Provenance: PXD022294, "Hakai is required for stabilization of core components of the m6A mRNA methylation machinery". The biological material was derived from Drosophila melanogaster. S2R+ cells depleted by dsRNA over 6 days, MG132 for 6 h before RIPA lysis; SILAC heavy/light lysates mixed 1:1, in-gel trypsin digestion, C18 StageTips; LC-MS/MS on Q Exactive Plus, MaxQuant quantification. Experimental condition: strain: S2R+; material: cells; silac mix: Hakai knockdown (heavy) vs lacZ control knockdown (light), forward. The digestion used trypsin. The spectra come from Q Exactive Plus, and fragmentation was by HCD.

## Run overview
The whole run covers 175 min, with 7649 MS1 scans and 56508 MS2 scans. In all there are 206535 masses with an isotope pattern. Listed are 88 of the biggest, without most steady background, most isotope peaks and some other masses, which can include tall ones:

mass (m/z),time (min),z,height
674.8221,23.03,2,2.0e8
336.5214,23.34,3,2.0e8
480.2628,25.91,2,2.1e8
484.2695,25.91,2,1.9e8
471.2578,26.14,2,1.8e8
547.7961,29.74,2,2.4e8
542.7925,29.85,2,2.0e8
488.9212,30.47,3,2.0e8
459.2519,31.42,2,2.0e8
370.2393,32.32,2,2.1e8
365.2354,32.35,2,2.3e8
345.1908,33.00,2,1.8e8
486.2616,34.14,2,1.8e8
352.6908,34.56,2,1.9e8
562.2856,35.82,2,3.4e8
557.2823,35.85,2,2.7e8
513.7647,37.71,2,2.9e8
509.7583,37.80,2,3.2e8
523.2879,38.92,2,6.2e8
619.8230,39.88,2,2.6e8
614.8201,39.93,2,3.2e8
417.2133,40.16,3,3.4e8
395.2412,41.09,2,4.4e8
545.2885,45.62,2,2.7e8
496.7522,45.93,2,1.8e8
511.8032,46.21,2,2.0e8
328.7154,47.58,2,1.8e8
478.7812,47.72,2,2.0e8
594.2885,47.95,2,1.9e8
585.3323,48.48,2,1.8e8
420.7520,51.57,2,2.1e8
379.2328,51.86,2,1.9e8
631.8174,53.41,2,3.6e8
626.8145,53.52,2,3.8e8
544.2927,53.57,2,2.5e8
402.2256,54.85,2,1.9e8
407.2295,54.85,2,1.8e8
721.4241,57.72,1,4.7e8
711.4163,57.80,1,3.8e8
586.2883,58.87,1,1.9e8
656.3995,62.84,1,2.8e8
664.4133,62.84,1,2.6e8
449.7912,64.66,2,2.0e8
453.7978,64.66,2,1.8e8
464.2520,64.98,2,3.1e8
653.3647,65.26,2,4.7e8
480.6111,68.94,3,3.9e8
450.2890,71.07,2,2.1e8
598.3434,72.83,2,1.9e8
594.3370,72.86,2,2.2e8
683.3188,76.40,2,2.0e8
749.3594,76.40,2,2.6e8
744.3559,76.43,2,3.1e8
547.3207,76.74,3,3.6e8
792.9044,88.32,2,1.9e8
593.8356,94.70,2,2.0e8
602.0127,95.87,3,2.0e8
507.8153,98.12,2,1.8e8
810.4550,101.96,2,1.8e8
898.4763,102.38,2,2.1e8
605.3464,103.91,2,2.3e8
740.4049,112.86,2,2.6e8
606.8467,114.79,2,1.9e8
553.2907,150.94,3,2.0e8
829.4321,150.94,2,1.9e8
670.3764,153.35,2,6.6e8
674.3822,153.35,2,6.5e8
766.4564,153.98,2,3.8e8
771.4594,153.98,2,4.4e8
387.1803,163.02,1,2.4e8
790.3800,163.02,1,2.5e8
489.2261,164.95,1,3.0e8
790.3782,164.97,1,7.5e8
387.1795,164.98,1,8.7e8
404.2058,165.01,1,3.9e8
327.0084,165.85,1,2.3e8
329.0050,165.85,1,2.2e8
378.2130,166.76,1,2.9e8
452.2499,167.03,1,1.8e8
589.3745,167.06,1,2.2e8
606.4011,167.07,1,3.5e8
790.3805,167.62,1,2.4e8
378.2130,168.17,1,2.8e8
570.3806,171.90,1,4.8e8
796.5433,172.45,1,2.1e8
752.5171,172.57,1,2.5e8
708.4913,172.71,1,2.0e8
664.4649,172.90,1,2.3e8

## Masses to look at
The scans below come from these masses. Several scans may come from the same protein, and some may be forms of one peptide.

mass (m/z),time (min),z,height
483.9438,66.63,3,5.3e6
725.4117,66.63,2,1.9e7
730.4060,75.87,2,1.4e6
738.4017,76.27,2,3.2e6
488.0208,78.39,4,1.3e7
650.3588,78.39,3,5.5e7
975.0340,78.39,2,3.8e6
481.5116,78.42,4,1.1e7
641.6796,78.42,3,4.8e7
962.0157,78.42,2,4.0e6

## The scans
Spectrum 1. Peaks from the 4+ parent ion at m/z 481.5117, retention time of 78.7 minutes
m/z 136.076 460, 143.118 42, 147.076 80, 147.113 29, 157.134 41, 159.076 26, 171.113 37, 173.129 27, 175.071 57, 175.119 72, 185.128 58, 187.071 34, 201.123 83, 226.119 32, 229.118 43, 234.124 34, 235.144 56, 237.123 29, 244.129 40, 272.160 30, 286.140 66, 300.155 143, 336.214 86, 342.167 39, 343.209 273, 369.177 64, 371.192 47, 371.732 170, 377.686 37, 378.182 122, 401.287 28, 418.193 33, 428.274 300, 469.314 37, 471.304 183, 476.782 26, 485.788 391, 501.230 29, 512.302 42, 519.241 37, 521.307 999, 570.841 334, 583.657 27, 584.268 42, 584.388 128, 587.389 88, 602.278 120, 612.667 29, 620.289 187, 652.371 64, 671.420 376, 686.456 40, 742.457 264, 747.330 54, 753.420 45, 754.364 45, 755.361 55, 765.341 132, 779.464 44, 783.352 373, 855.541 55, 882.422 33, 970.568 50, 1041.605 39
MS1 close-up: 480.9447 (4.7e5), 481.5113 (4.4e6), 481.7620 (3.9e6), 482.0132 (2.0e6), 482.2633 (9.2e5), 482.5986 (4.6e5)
Top hit: SSDKTTYVADLASLKPAR, probability 0.99
Identified fragments:
m/z 175.119: y1+
m/z 343.209: y3+
m/z 471.304: y4+
m/z 584.388: y5+
m/z 671.420: y6+
m/z 336.214: y6++
m/z 742.457: y7+
m/z 371.732: y7++
m/z 855.541: y8+
m/z 428.274: y8++
m/z 970.568: y9+
m/z 485.788: y9++
m/z 1041.605: y10+
m/z 521.307: y10++
m/z 570.841: y11++
m/z 652.371: y12++
m/z 753.420: y14++
m/z 583.657: y16+++
m/z 612.667: y17+++
m/z 175.071: b2+
m/z 418.193: b4+
m/z 519.241: b5+
m/z 620.289: b6+
m/z 783.352: b7+
m/z 882.422: b8+
m/z 476.782: y9-H2O++
m/z 512.302: y10-H2O++
m/z 501.230: b5-H2O+
m/z 602.278: b6-H2O+
m/z 765.341: b7-H2O+
m/z 147.076: a2+
m/z 755.361: a7+
m/z 143.118: int VA-CO
m/z 157.134: int LA-CO
m/z 159.076: int AS
m/z 171.113: int VA
m/z 173.129: int SL-CO
m/z 185.128: int LA
m/z 187.071: int AD
m/z 201.123: int SL
m/z 229.118: int DL
m/z 244.129: int DK
m/z 272.160: int LAS
m/z 286.140: int VAD
m/z 300.155: int ADL
m/z 371.192: int ADLA
m/z 136.076: imm Y

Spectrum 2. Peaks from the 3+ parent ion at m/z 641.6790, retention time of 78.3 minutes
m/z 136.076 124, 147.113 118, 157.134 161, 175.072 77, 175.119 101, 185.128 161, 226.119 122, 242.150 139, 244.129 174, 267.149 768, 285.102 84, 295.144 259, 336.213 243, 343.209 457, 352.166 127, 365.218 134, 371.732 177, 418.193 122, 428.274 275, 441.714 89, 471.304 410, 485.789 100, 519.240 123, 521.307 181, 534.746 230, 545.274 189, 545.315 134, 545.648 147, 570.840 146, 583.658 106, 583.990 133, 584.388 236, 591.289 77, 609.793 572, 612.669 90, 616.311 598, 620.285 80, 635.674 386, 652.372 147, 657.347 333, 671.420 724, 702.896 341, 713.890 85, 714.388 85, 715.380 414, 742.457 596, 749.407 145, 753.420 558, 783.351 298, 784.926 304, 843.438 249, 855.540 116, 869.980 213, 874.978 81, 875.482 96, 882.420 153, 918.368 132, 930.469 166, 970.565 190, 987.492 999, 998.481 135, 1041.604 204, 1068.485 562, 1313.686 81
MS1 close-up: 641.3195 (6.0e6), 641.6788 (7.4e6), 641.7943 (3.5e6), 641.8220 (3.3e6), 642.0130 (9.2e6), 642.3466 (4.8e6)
The same neutral mass as scan 1, in a different charge state and at about the same time. Recurring here: scan 1's y9++, y10+, y10++, y11++, y12++, y14++, y16+++ and y17+++.
Top hit: SSDKTTYVADLASLKPAR, probability 0.99
Identified fragments:
m/z 175.119: y1+
m/z 343.209: y3+
m/z 471.304: y4+
m/z 584.388: y5+
m/z 671.420: y6+
m/z 336.213: y6++
m/z 742.457: y7+
m/z 371.732: y7++
m/z 855.540: y8+
m/z 428.274: y8++
m/z 970.565: y9+
m/z 485.789: y9++
m/z 1041.604: y10+
m/z 521.307: y10++
m/z 570.840: y11++
m/z 652.372: y12++
m/z 702.896: y13++
m/z 753.420: y14++
m/z 545.315: y15+++
m/z 874.978: y16++
m/z 583.658: y16+++
m/z 612.669: y17+++
m/z 175.072: b2+
m/z 418.193: b4+
m/z 519.240: b5+
m/z 620.285: b6+
m/z 783.351: b7+
m/z 882.420: b8+
m/z 441.714: b8++
m/z 1068.485: b10+
m/z 534.746: b10++
m/z 591.289: b11++
m/z 635.674: p-H2O+++
m/z 157.134: int LA-CO
m/z 185.128: int LA
m/z 244.129: int DK
m/z 136.076: imm Y
m/z 545.648: y15+++ iso1
m/z 583.990: y16+++ iso1
m/z 875.482: y16++ iso1

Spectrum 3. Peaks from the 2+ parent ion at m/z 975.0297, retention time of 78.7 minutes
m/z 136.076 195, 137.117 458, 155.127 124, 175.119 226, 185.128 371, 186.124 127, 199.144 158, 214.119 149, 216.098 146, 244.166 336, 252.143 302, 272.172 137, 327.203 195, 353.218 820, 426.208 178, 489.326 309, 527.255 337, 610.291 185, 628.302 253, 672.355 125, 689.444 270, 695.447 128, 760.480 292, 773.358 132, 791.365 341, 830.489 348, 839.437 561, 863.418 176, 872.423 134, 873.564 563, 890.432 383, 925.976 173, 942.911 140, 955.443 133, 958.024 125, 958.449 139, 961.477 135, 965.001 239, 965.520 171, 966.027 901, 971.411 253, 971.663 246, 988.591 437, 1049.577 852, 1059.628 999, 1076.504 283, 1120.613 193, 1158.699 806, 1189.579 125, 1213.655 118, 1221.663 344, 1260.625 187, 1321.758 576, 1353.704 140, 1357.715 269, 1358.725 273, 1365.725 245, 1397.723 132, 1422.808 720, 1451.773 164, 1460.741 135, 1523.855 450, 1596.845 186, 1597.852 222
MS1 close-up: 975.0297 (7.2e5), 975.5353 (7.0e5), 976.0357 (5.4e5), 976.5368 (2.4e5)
Top hit: SSDK[+8.0142]TTYVADLASLK[+8.0142]PAR[+10.0083], probability 0.99
Identified fragments:
m/z 185.128: y1+
m/z 353.218: y3+
m/z 489.326: y4+
m/z 689.444: y6+
m/z 760.480: y7+
m/z 873.564: y8+
m/z 988.591: y9+
m/z 1059.628: y10+
m/z 1158.699: y11+
m/z 1321.758: y12+
m/z 1422.808: y13+
m/z 1523.855: y14+
m/z 830.489: y15++
m/z 426.208: b4+
m/z 527.255: b5+
m/z 628.302: b6+
m/z 791.365: b7+
m/z 890.432: b8+
m/z 961.477: b9+
m/z 1076.504: b10+
m/z 1189.579: b11+
m/z 1260.625: b12+
m/z 1460.741: b14+
m/z 1596.845: b15+
m/z 610.291: b6-H2O+
m/z 773.358: b7-H2O+
m/z 872.423: b8-H2O+
m/z 966.027: p-H2O++
m/z 252.143: int DK[+8.0142]
m/z 136.076: imm Y
m/z 1597.852: b15+ iso1

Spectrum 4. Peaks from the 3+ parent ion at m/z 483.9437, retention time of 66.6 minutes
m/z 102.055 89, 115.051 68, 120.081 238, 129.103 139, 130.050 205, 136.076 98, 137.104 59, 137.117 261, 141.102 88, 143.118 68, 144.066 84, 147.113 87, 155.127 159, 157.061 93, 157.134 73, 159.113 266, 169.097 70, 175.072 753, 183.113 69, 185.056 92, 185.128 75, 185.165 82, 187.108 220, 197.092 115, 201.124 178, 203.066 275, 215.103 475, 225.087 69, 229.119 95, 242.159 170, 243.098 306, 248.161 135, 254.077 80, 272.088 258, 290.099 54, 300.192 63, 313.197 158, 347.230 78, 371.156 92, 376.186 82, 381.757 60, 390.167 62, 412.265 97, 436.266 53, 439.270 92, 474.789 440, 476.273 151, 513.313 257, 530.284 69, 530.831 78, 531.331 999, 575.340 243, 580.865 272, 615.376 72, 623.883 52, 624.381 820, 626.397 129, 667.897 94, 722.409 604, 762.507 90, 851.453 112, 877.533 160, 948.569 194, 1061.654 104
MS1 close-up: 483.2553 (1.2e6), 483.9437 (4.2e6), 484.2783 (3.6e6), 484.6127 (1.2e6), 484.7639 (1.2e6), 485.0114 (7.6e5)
Top hit: DSSVLADK[+8.0142]ITVASK[+8.0142], probability 0.99
Identified fragments:
m/z 155.127: y1+
m/z 242.159: y2+
m/z 313.197: y3+
m/z 412.265: y4+
m/z 513.313: y5+
m/z 626.397: y6+
m/z 762.507: y7+
m/z 381.757: y7++
m/z 877.533: y8+
m/z 439.270: y8++
m/z 948.569: y9+
m/z 474.789: y9++
m/z 1061.654: y10+
m/z 531.331: y10++
m/z 580.865: y11++
m/z 624.381: y12++
m/z 667.897: y13++
m/z 203.066: b2+
m/z 290.099: b3+
m/z 137.117: y1-H2O+
m/z 615.376: y12-H2O++
m/z 185.056: b2-H2O+
m/z 272.088: b3-H2O+
m/z 371.156: b4-H2O+
m/z 175.072: a2+
m/z 157.134: int LA-CO
m/z 159.113: int SV-CO
m/z 169.097: int SV-H2O
m/z 183.113: int TV-H2O
m/z 185.128: int LA
m/z 187.108: int SV
m/z 201.124: int TV
m/z 300.192: int SVL
m/z 436.266: int LADK[+8.0142]

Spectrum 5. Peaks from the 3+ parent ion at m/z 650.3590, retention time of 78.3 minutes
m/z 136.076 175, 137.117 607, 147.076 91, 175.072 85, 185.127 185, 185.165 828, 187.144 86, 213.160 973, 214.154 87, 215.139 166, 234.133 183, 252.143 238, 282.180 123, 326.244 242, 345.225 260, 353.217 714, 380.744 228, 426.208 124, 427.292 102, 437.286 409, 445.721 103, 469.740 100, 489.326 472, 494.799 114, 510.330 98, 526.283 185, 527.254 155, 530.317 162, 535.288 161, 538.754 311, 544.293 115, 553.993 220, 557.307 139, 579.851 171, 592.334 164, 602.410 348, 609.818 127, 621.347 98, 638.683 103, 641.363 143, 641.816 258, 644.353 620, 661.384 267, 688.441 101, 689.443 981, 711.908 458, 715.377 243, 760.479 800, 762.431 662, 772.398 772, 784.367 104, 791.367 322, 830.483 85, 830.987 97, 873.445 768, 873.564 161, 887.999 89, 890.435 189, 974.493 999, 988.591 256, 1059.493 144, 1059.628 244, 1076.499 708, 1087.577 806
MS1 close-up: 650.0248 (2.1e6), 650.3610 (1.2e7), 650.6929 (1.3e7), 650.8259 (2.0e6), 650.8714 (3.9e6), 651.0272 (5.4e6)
Same neutral mass as scan 3, in a different charge state and at about the same time. Recurring here: that scan's y3+, y4+, y6+, y7+, y8+, y9+, y10+ and y15++.
Top hit: SSDK[+8.0142]TTYVADLASLK[+8.0142]PAR[+10.0083], probability 0.99
Identified fragments:
m/z 185.127: y1+
m/z 353.217: y3+
m/z 489.326: y4+
m/z 602.410: y5+
m/z 689.443: y6+
m/z 345.225: y6++
m/z 760.479: y7+
m/z 380.744: y7++
m/z 873.564: y8+
m/z 437.286: y8++
m/z 988.591: y9+
m/z 494.799: y9++
m/z 1059.628: y10+
m/z 530.317: y10++
m/z 579.851: y11++
m/z 661.384: y12++
m/z 711.908: y13++
m/z 762.431: y14++
m/z 830.483: y15++
m/z 553.993: y15+++
m/z 887.999: y16++
m/z 592.334: y16+++
m/z 621.347: y17+++
m/z 175.072: b2+
m/z 426.208: b4+
m/z 527.254: b5+
m/z 791.367: b7+
m/z 890.435: b8+
m/z 445.721: b8++
m/z 1076.499: b10+
m/z 538.754: b10++
m/z 147.076: a2+
m/z 644.353: p-H2O+++
m/z 252.143: int DK[+8.0142]
m/z 136.076: imm Y
m/z 830.987: y15++ iso1

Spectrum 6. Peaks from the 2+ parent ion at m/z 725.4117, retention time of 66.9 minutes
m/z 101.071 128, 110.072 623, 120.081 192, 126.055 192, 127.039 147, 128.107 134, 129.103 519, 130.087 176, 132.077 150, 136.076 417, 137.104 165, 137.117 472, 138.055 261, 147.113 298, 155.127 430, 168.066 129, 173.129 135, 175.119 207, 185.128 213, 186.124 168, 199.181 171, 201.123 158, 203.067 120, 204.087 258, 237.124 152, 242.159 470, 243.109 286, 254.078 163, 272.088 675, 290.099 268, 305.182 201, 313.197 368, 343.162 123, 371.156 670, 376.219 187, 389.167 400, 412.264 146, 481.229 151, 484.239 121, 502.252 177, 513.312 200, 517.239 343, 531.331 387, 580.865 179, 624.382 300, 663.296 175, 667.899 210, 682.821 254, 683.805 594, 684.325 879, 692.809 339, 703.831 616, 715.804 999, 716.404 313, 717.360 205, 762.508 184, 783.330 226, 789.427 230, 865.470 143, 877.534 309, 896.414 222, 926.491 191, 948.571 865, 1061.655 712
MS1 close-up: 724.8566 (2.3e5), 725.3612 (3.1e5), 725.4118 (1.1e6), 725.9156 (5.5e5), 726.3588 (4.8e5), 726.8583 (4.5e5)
The same neutral mass as scan 4, in a different charge state and at about the same time. Recurring here: that scan's y7+, y8+, y9+, y10+, y10++, y11++, y12++ and y13++.
Top hit: DSSVLADK[+8.0142]ITVASK[+8.0142], probability 0.99
Identified fragments:
m/z 155.127: y1+
m/z 242.159: y2+
m/z 313.197: y3+
m/z 412.264: y4+
m/z 513.312: y5+
m/z 762.508: y7+
m/z 877.534: y8+
m/z 948.571: y9+
m/z 1061.655: y10+
m/z 531.331: y10++
m/z 580.865: y11++
m/z 624.382: y12++
m/z 667.899: y13++
m/z 203.067: b2+
m/z 290.099: b3+
m/z 389.167: b4+
m/z 502.252: b5+
m/z 137.117: y1-H2O+
m/z 272.088: b3-H2O+
m/z 371.156: b4-H2O+
m/z 484.239: b5-H2O+
m/z 716.404: p-H2O++

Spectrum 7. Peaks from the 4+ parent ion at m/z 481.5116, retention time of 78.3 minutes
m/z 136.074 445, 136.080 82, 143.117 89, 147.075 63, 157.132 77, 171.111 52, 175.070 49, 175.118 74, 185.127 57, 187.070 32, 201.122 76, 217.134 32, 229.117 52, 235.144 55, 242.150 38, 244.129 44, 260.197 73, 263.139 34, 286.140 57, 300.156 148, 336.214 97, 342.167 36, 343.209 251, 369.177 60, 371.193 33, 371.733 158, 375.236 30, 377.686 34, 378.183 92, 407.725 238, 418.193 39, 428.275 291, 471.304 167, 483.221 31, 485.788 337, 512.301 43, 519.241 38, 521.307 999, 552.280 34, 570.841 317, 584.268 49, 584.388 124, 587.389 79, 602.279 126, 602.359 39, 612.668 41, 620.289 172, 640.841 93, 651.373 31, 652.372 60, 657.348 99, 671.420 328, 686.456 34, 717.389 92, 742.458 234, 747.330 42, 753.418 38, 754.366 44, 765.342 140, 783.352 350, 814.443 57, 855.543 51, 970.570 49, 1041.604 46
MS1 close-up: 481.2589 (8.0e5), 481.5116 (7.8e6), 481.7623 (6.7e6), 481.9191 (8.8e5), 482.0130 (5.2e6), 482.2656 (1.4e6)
The same precursor as scan 1 and at about the same time. The peaks in common include that scan's y9+, y9++, y10+, y10++, y11++, y12++, y14++ and y17+++.
Top hit: SSDKTTYVADLASLKPAR, probability 0.99
Identified fragments:
m/z 175.118: y1+
m/z 343.209: y3+
m/z 471.304: y4+
m/z 584.388: y5+
m/z 671.420: y6+
m/z 336.214: y6++
m/z 742.458: y7+
m/z 371.733: y7++
m/z 855.543: y8+
m/z 428.275: y8++
m/z 970.570: y9+
m/z 485.788: y9++
m/z 1041.604: y10+
m/z 521.307: y10++
m/z 570.841: y11++
m/z 652.372: y12++
m/z 753.418: y14++
m/z 612.668: y17+++
m/z 175.070: b2+
m/z 418.193: b4+
m/z 519.241: b5+
m/z 620.289: b6+
m/z 783.352: b7+
m/z 512.301: y10-H2O++
m/z 602.279: b6-H2O+
m/z 765.342: b7-H2O+
m/z 147.075: a2+
m/z 143.117: int VA-CO
m/z 157.132: int LA-CO
m/z 171.111: int VA
m/z 185.127: int LA
m/z 187.070: int AD
m/z 201.122: int SL
m/z 229.117: int DL
m/z 235.144: int YV-CO
m/z 244.129: int DK
m/z 263.139: int YV
m/z 286.140: int VAD
m/z 300.156: int ADL
m/z 371.193: int ADLA
m/z 136.074: imm Y

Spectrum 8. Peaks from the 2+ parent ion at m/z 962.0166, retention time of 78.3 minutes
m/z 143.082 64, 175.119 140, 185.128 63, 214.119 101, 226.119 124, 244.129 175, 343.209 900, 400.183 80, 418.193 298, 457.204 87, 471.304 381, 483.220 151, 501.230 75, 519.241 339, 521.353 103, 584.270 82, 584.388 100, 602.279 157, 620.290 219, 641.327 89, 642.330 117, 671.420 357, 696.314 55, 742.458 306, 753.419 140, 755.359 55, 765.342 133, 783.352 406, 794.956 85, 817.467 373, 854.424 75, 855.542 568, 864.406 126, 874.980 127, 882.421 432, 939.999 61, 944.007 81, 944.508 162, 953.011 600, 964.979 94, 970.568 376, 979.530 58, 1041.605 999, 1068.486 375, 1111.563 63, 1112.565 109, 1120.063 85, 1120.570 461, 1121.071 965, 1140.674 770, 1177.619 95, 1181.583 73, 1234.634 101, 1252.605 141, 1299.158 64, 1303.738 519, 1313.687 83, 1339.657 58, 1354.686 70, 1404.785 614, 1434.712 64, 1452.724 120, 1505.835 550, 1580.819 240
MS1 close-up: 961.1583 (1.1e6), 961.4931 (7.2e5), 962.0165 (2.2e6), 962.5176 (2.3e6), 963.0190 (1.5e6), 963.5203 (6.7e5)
The same neutral mass as scan 1, in a different charge state and at about the same time. Recurring here: that scan's y4+, y5+, y6+, y7+, y8+, y9+, y10+ and y14++.
Top hit: SSDKTTYVADLASLKPAR, probability 0.99
Identified fragments:
m/z 175.119: y1+
m/z 343.209: y3+
m/z 471.304: y4+
m/z 584.388: y5+
m/z 671.420: y6+
m/z 742.458: y7+
m/z 855.542: y8+
m/z 970.568: y9+
m/z 1041.605: y10+
m/z 1140.674: y11+
m/z 1303.738: y12+
m/z 1404.785: y13+
m/z 1505.835: y14+
m/z 753.419: y14++
m/z 817.467: y15++
m/z 874.980: y16++
m/z 418.193: b4+
m/z 519.241: b5+
m/z 620.290: b6+
m/z 783.352: b7+
m/z 882.421: b8+
m/z 1068.486: b10+
m/z 1252.605: b12+
m/z 1452.724: b14+
m/z 1580.819: b15+
m/z 400.183: b4-H2O+
m/z 501.230: b5-H2O+
m/z 602.279: b6-H2O+
m/z 765.342: b7-H2O+
m/z 864.406: b8-H2O+
m/z 1434.712: b14-H2O+
m/z 755.359: a7+
m/z 854.424: a8+
m/z 953.011: p-H2O++
m/z 185.128: int LA
m/z 244.129: int DK

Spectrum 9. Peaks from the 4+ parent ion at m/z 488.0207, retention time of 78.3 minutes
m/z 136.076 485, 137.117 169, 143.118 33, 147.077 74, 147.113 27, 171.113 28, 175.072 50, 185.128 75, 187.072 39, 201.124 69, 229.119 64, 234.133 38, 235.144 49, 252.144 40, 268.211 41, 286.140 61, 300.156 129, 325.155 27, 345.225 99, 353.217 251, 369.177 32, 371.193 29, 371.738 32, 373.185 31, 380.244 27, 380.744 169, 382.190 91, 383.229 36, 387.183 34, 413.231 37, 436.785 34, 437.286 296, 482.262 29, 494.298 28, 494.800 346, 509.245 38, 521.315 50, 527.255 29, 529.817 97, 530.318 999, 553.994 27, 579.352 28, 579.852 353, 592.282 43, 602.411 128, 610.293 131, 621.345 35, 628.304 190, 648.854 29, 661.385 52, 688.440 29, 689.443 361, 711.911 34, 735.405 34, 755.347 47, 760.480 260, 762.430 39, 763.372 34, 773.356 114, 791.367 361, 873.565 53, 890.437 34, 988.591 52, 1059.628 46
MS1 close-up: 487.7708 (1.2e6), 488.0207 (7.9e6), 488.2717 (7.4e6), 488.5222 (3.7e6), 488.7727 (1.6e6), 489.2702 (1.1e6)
Same neutral mass as scan 5, in a different charge state and at about the same time. Recurring here: that scan's y10+, y10++, y11++, y12++, y13++, y14++, y15+++ and y17+++.
Top hit: SSDK[+8.0142]TTYVADLASLK[+8.0142]PAR[+10.0083], probability 0.99
Identified fragments:
m/z 185.128: y1+
m/z 353.217: y3+
m/z 602.411: y5+
m/z 689.443: y6+
m/z 345.225: y6++
m/z 760.480: y7+
m/z 380.744: y7++
m/z 873.565: y8+
m/z 437.286: y8++
m/z 988.591: y9+
m/z 494.800: y9++
m/z 1059.628: y10+
m/z 530.318: y10++
m/z 579.852: y11++
m/z 661.385: y12++
m/z 711.911: y13++
m/z 762.430: y14++
m/z 553.994: y15+++
m/z 621.345: y17+++
m/z 175.072: b2+
m/z 527.255: b5+
m/z 628.304: b6+
m/z 791.367: b7+
m/z 890.437: b8+
m/z 371.738: y7-H2O++
m/z 521.315: y10-H2O++
m/z 509.245: b5-H2O+
m/z 610.293: b6-H2O+
m/z 773.356: b7-H2O+
m/z 387.183: b7-H2O++
m/z 147.077: a2+
m/z 763.372: a7+
m/z 143.118: int VA-CO
m/z 171.113: int VA
m/z 187.072: int AD
m/z 201.124: int SL
m/z 229.119: int DL
m/z 252.144: int DK[+8.0142]
m/z 286.140: int VAD
m/z 300.156: int ADL
m/z 371.193: int ADLA
m/z 136.076: imm Y

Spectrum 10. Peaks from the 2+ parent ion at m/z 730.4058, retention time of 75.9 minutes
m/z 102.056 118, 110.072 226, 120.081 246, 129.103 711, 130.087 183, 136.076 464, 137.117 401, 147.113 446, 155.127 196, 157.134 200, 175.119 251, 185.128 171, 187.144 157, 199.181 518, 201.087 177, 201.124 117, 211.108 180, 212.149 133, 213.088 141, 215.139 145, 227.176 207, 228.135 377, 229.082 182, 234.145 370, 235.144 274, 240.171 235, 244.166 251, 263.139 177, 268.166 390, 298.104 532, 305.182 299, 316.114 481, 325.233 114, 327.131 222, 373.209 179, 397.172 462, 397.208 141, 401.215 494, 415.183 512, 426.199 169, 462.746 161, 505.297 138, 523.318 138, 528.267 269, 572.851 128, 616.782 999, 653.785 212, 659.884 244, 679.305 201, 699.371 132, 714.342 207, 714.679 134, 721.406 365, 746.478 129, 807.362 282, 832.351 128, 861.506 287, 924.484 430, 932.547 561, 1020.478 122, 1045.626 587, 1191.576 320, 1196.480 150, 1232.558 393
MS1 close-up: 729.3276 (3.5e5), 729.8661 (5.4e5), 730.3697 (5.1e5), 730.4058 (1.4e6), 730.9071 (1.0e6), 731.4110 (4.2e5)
Top hit: [+26.0157]-DSSVLADKITVASK, probability 0.90
Identified fragments:
m/z 147.113: y1+
m/z 234.145: y2+
m/z 305.182: y3+
m/z 505.297: y5+
m/z 746.478: y7+
m/z 861.506: y8+
m/z 932.547: y9+
m/z 1045.626: y10+
m/z 523.318: y10++
m/z 572.851: y11++
m/z 659.884: y13++
m/z 229.082: b2+
m/z 316.114: b3+
m/z 415.183: b4+
m/z 528.267: b5+
m/z 129.103: y1-H2O+
m/z 130.087: y1-NH3+
m/z 298.104: b3-H2O+
m/z 397.172: b4-H2O+
m/z 201.087: a2+
m/z 721.406: p-H2O++

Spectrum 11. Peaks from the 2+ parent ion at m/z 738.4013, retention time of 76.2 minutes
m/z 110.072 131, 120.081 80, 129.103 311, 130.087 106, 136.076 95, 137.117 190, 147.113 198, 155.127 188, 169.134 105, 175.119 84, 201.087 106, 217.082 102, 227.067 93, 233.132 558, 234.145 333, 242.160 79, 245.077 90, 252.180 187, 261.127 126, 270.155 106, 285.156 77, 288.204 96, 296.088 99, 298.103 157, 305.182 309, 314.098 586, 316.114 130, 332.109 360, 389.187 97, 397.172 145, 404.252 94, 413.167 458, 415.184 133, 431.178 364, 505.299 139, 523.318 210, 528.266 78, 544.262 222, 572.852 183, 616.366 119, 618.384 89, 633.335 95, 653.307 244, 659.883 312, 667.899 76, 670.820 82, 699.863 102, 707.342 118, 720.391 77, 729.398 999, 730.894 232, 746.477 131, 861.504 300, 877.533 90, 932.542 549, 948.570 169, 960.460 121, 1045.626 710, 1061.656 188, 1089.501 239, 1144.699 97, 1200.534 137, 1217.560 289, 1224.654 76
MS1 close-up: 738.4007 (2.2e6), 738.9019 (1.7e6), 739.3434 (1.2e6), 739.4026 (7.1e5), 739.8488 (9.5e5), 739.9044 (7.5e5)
Against scan 10, the neutral mass is about 15.99 Da heavier. Shared peaks include scan 10's y5+, y7+, y8+, y9+, y10+, y10++, y11++ and y13++. Shifted by that mass: that scan's b2+ to 245.077, b3+ to 332.109, b4+ to 431.178, b5+ to 544.262.
Top hit: [+42.0106]-DSSVLADKITVASK, probability 0.90
Identified fragments:
m/z 147.113: y1+
m/z 234.145: y2+
m/z 305.182: y3+
m/z 404.252: y4+
m/z 505.299: y5+
m/z 618.384: y6+
m/z 746.477: y7+
m/z 861.504: y8+
m/z 932.542: y9+
m/z 1045.626: y10+
m/z 523.318: y10++
m/z 1144.699: y11+
m/z 572.852: y11++
m/z 616.366: y12++
m/z 659.883: y13++
m/z 245.077: b2+
m/z 332.109: b3+
m/z 431.178: b4+
m/z 544.262: b5+
m/z 129.103: y1-H2O+
m/z 130.087: y1-NH3+
m/z 227.067: b2-H2O+
m/z 314.098: b3-H2O+
m/z 413.167: b4-H2O+
m/z 528.266: b10-NH3++
m/z 1224.654: b12-H2O+
m/z 217.082: a2+
m/z 729.398: p-H2O++

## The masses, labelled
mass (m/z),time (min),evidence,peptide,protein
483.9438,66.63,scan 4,DSSVLADK[+8.0142]ITVASK[+8.0142],OstDelta
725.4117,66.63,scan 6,DSSVLADK[+8.0142]ITVASK[+8.0142],OstDelta
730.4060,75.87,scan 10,[+26.0157]-DSSVLADKITVASK,OstDelta
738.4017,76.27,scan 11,[+42.0106]-DSSVLADKITVASK,OstDelta
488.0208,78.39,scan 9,SSDK[+8.0142]TTYVADLASLK[+8.0142]PAR[+10.0083],OstDelta
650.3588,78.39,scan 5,SSDK[+8.0142]TTYVADLASLK[+8.0142]PAR[+10.0083],OstDelta
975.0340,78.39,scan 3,SSDK[+8.0142]TTYVADLASLK[+8.0142]PAR[+10.0083],OstDelta
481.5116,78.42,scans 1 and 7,SSDKTTYVADLASLKPAR,OstDelta
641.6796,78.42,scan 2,SSDKTTYVADLASLKPAR,OstDelta
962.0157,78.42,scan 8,SSDKTTYVADLASLKPAR,OstDelta

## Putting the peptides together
- Scans 1, 2, 3, 4, 5, 6, 7, 8, 9, 10 and 11: 2 peptides of Dolichyl-diphosphooligosaccharide--protein glycosyltransferase subunit 2 (OstDelta, Q7K110). These scans cover residues 319-350 of its 634 residues.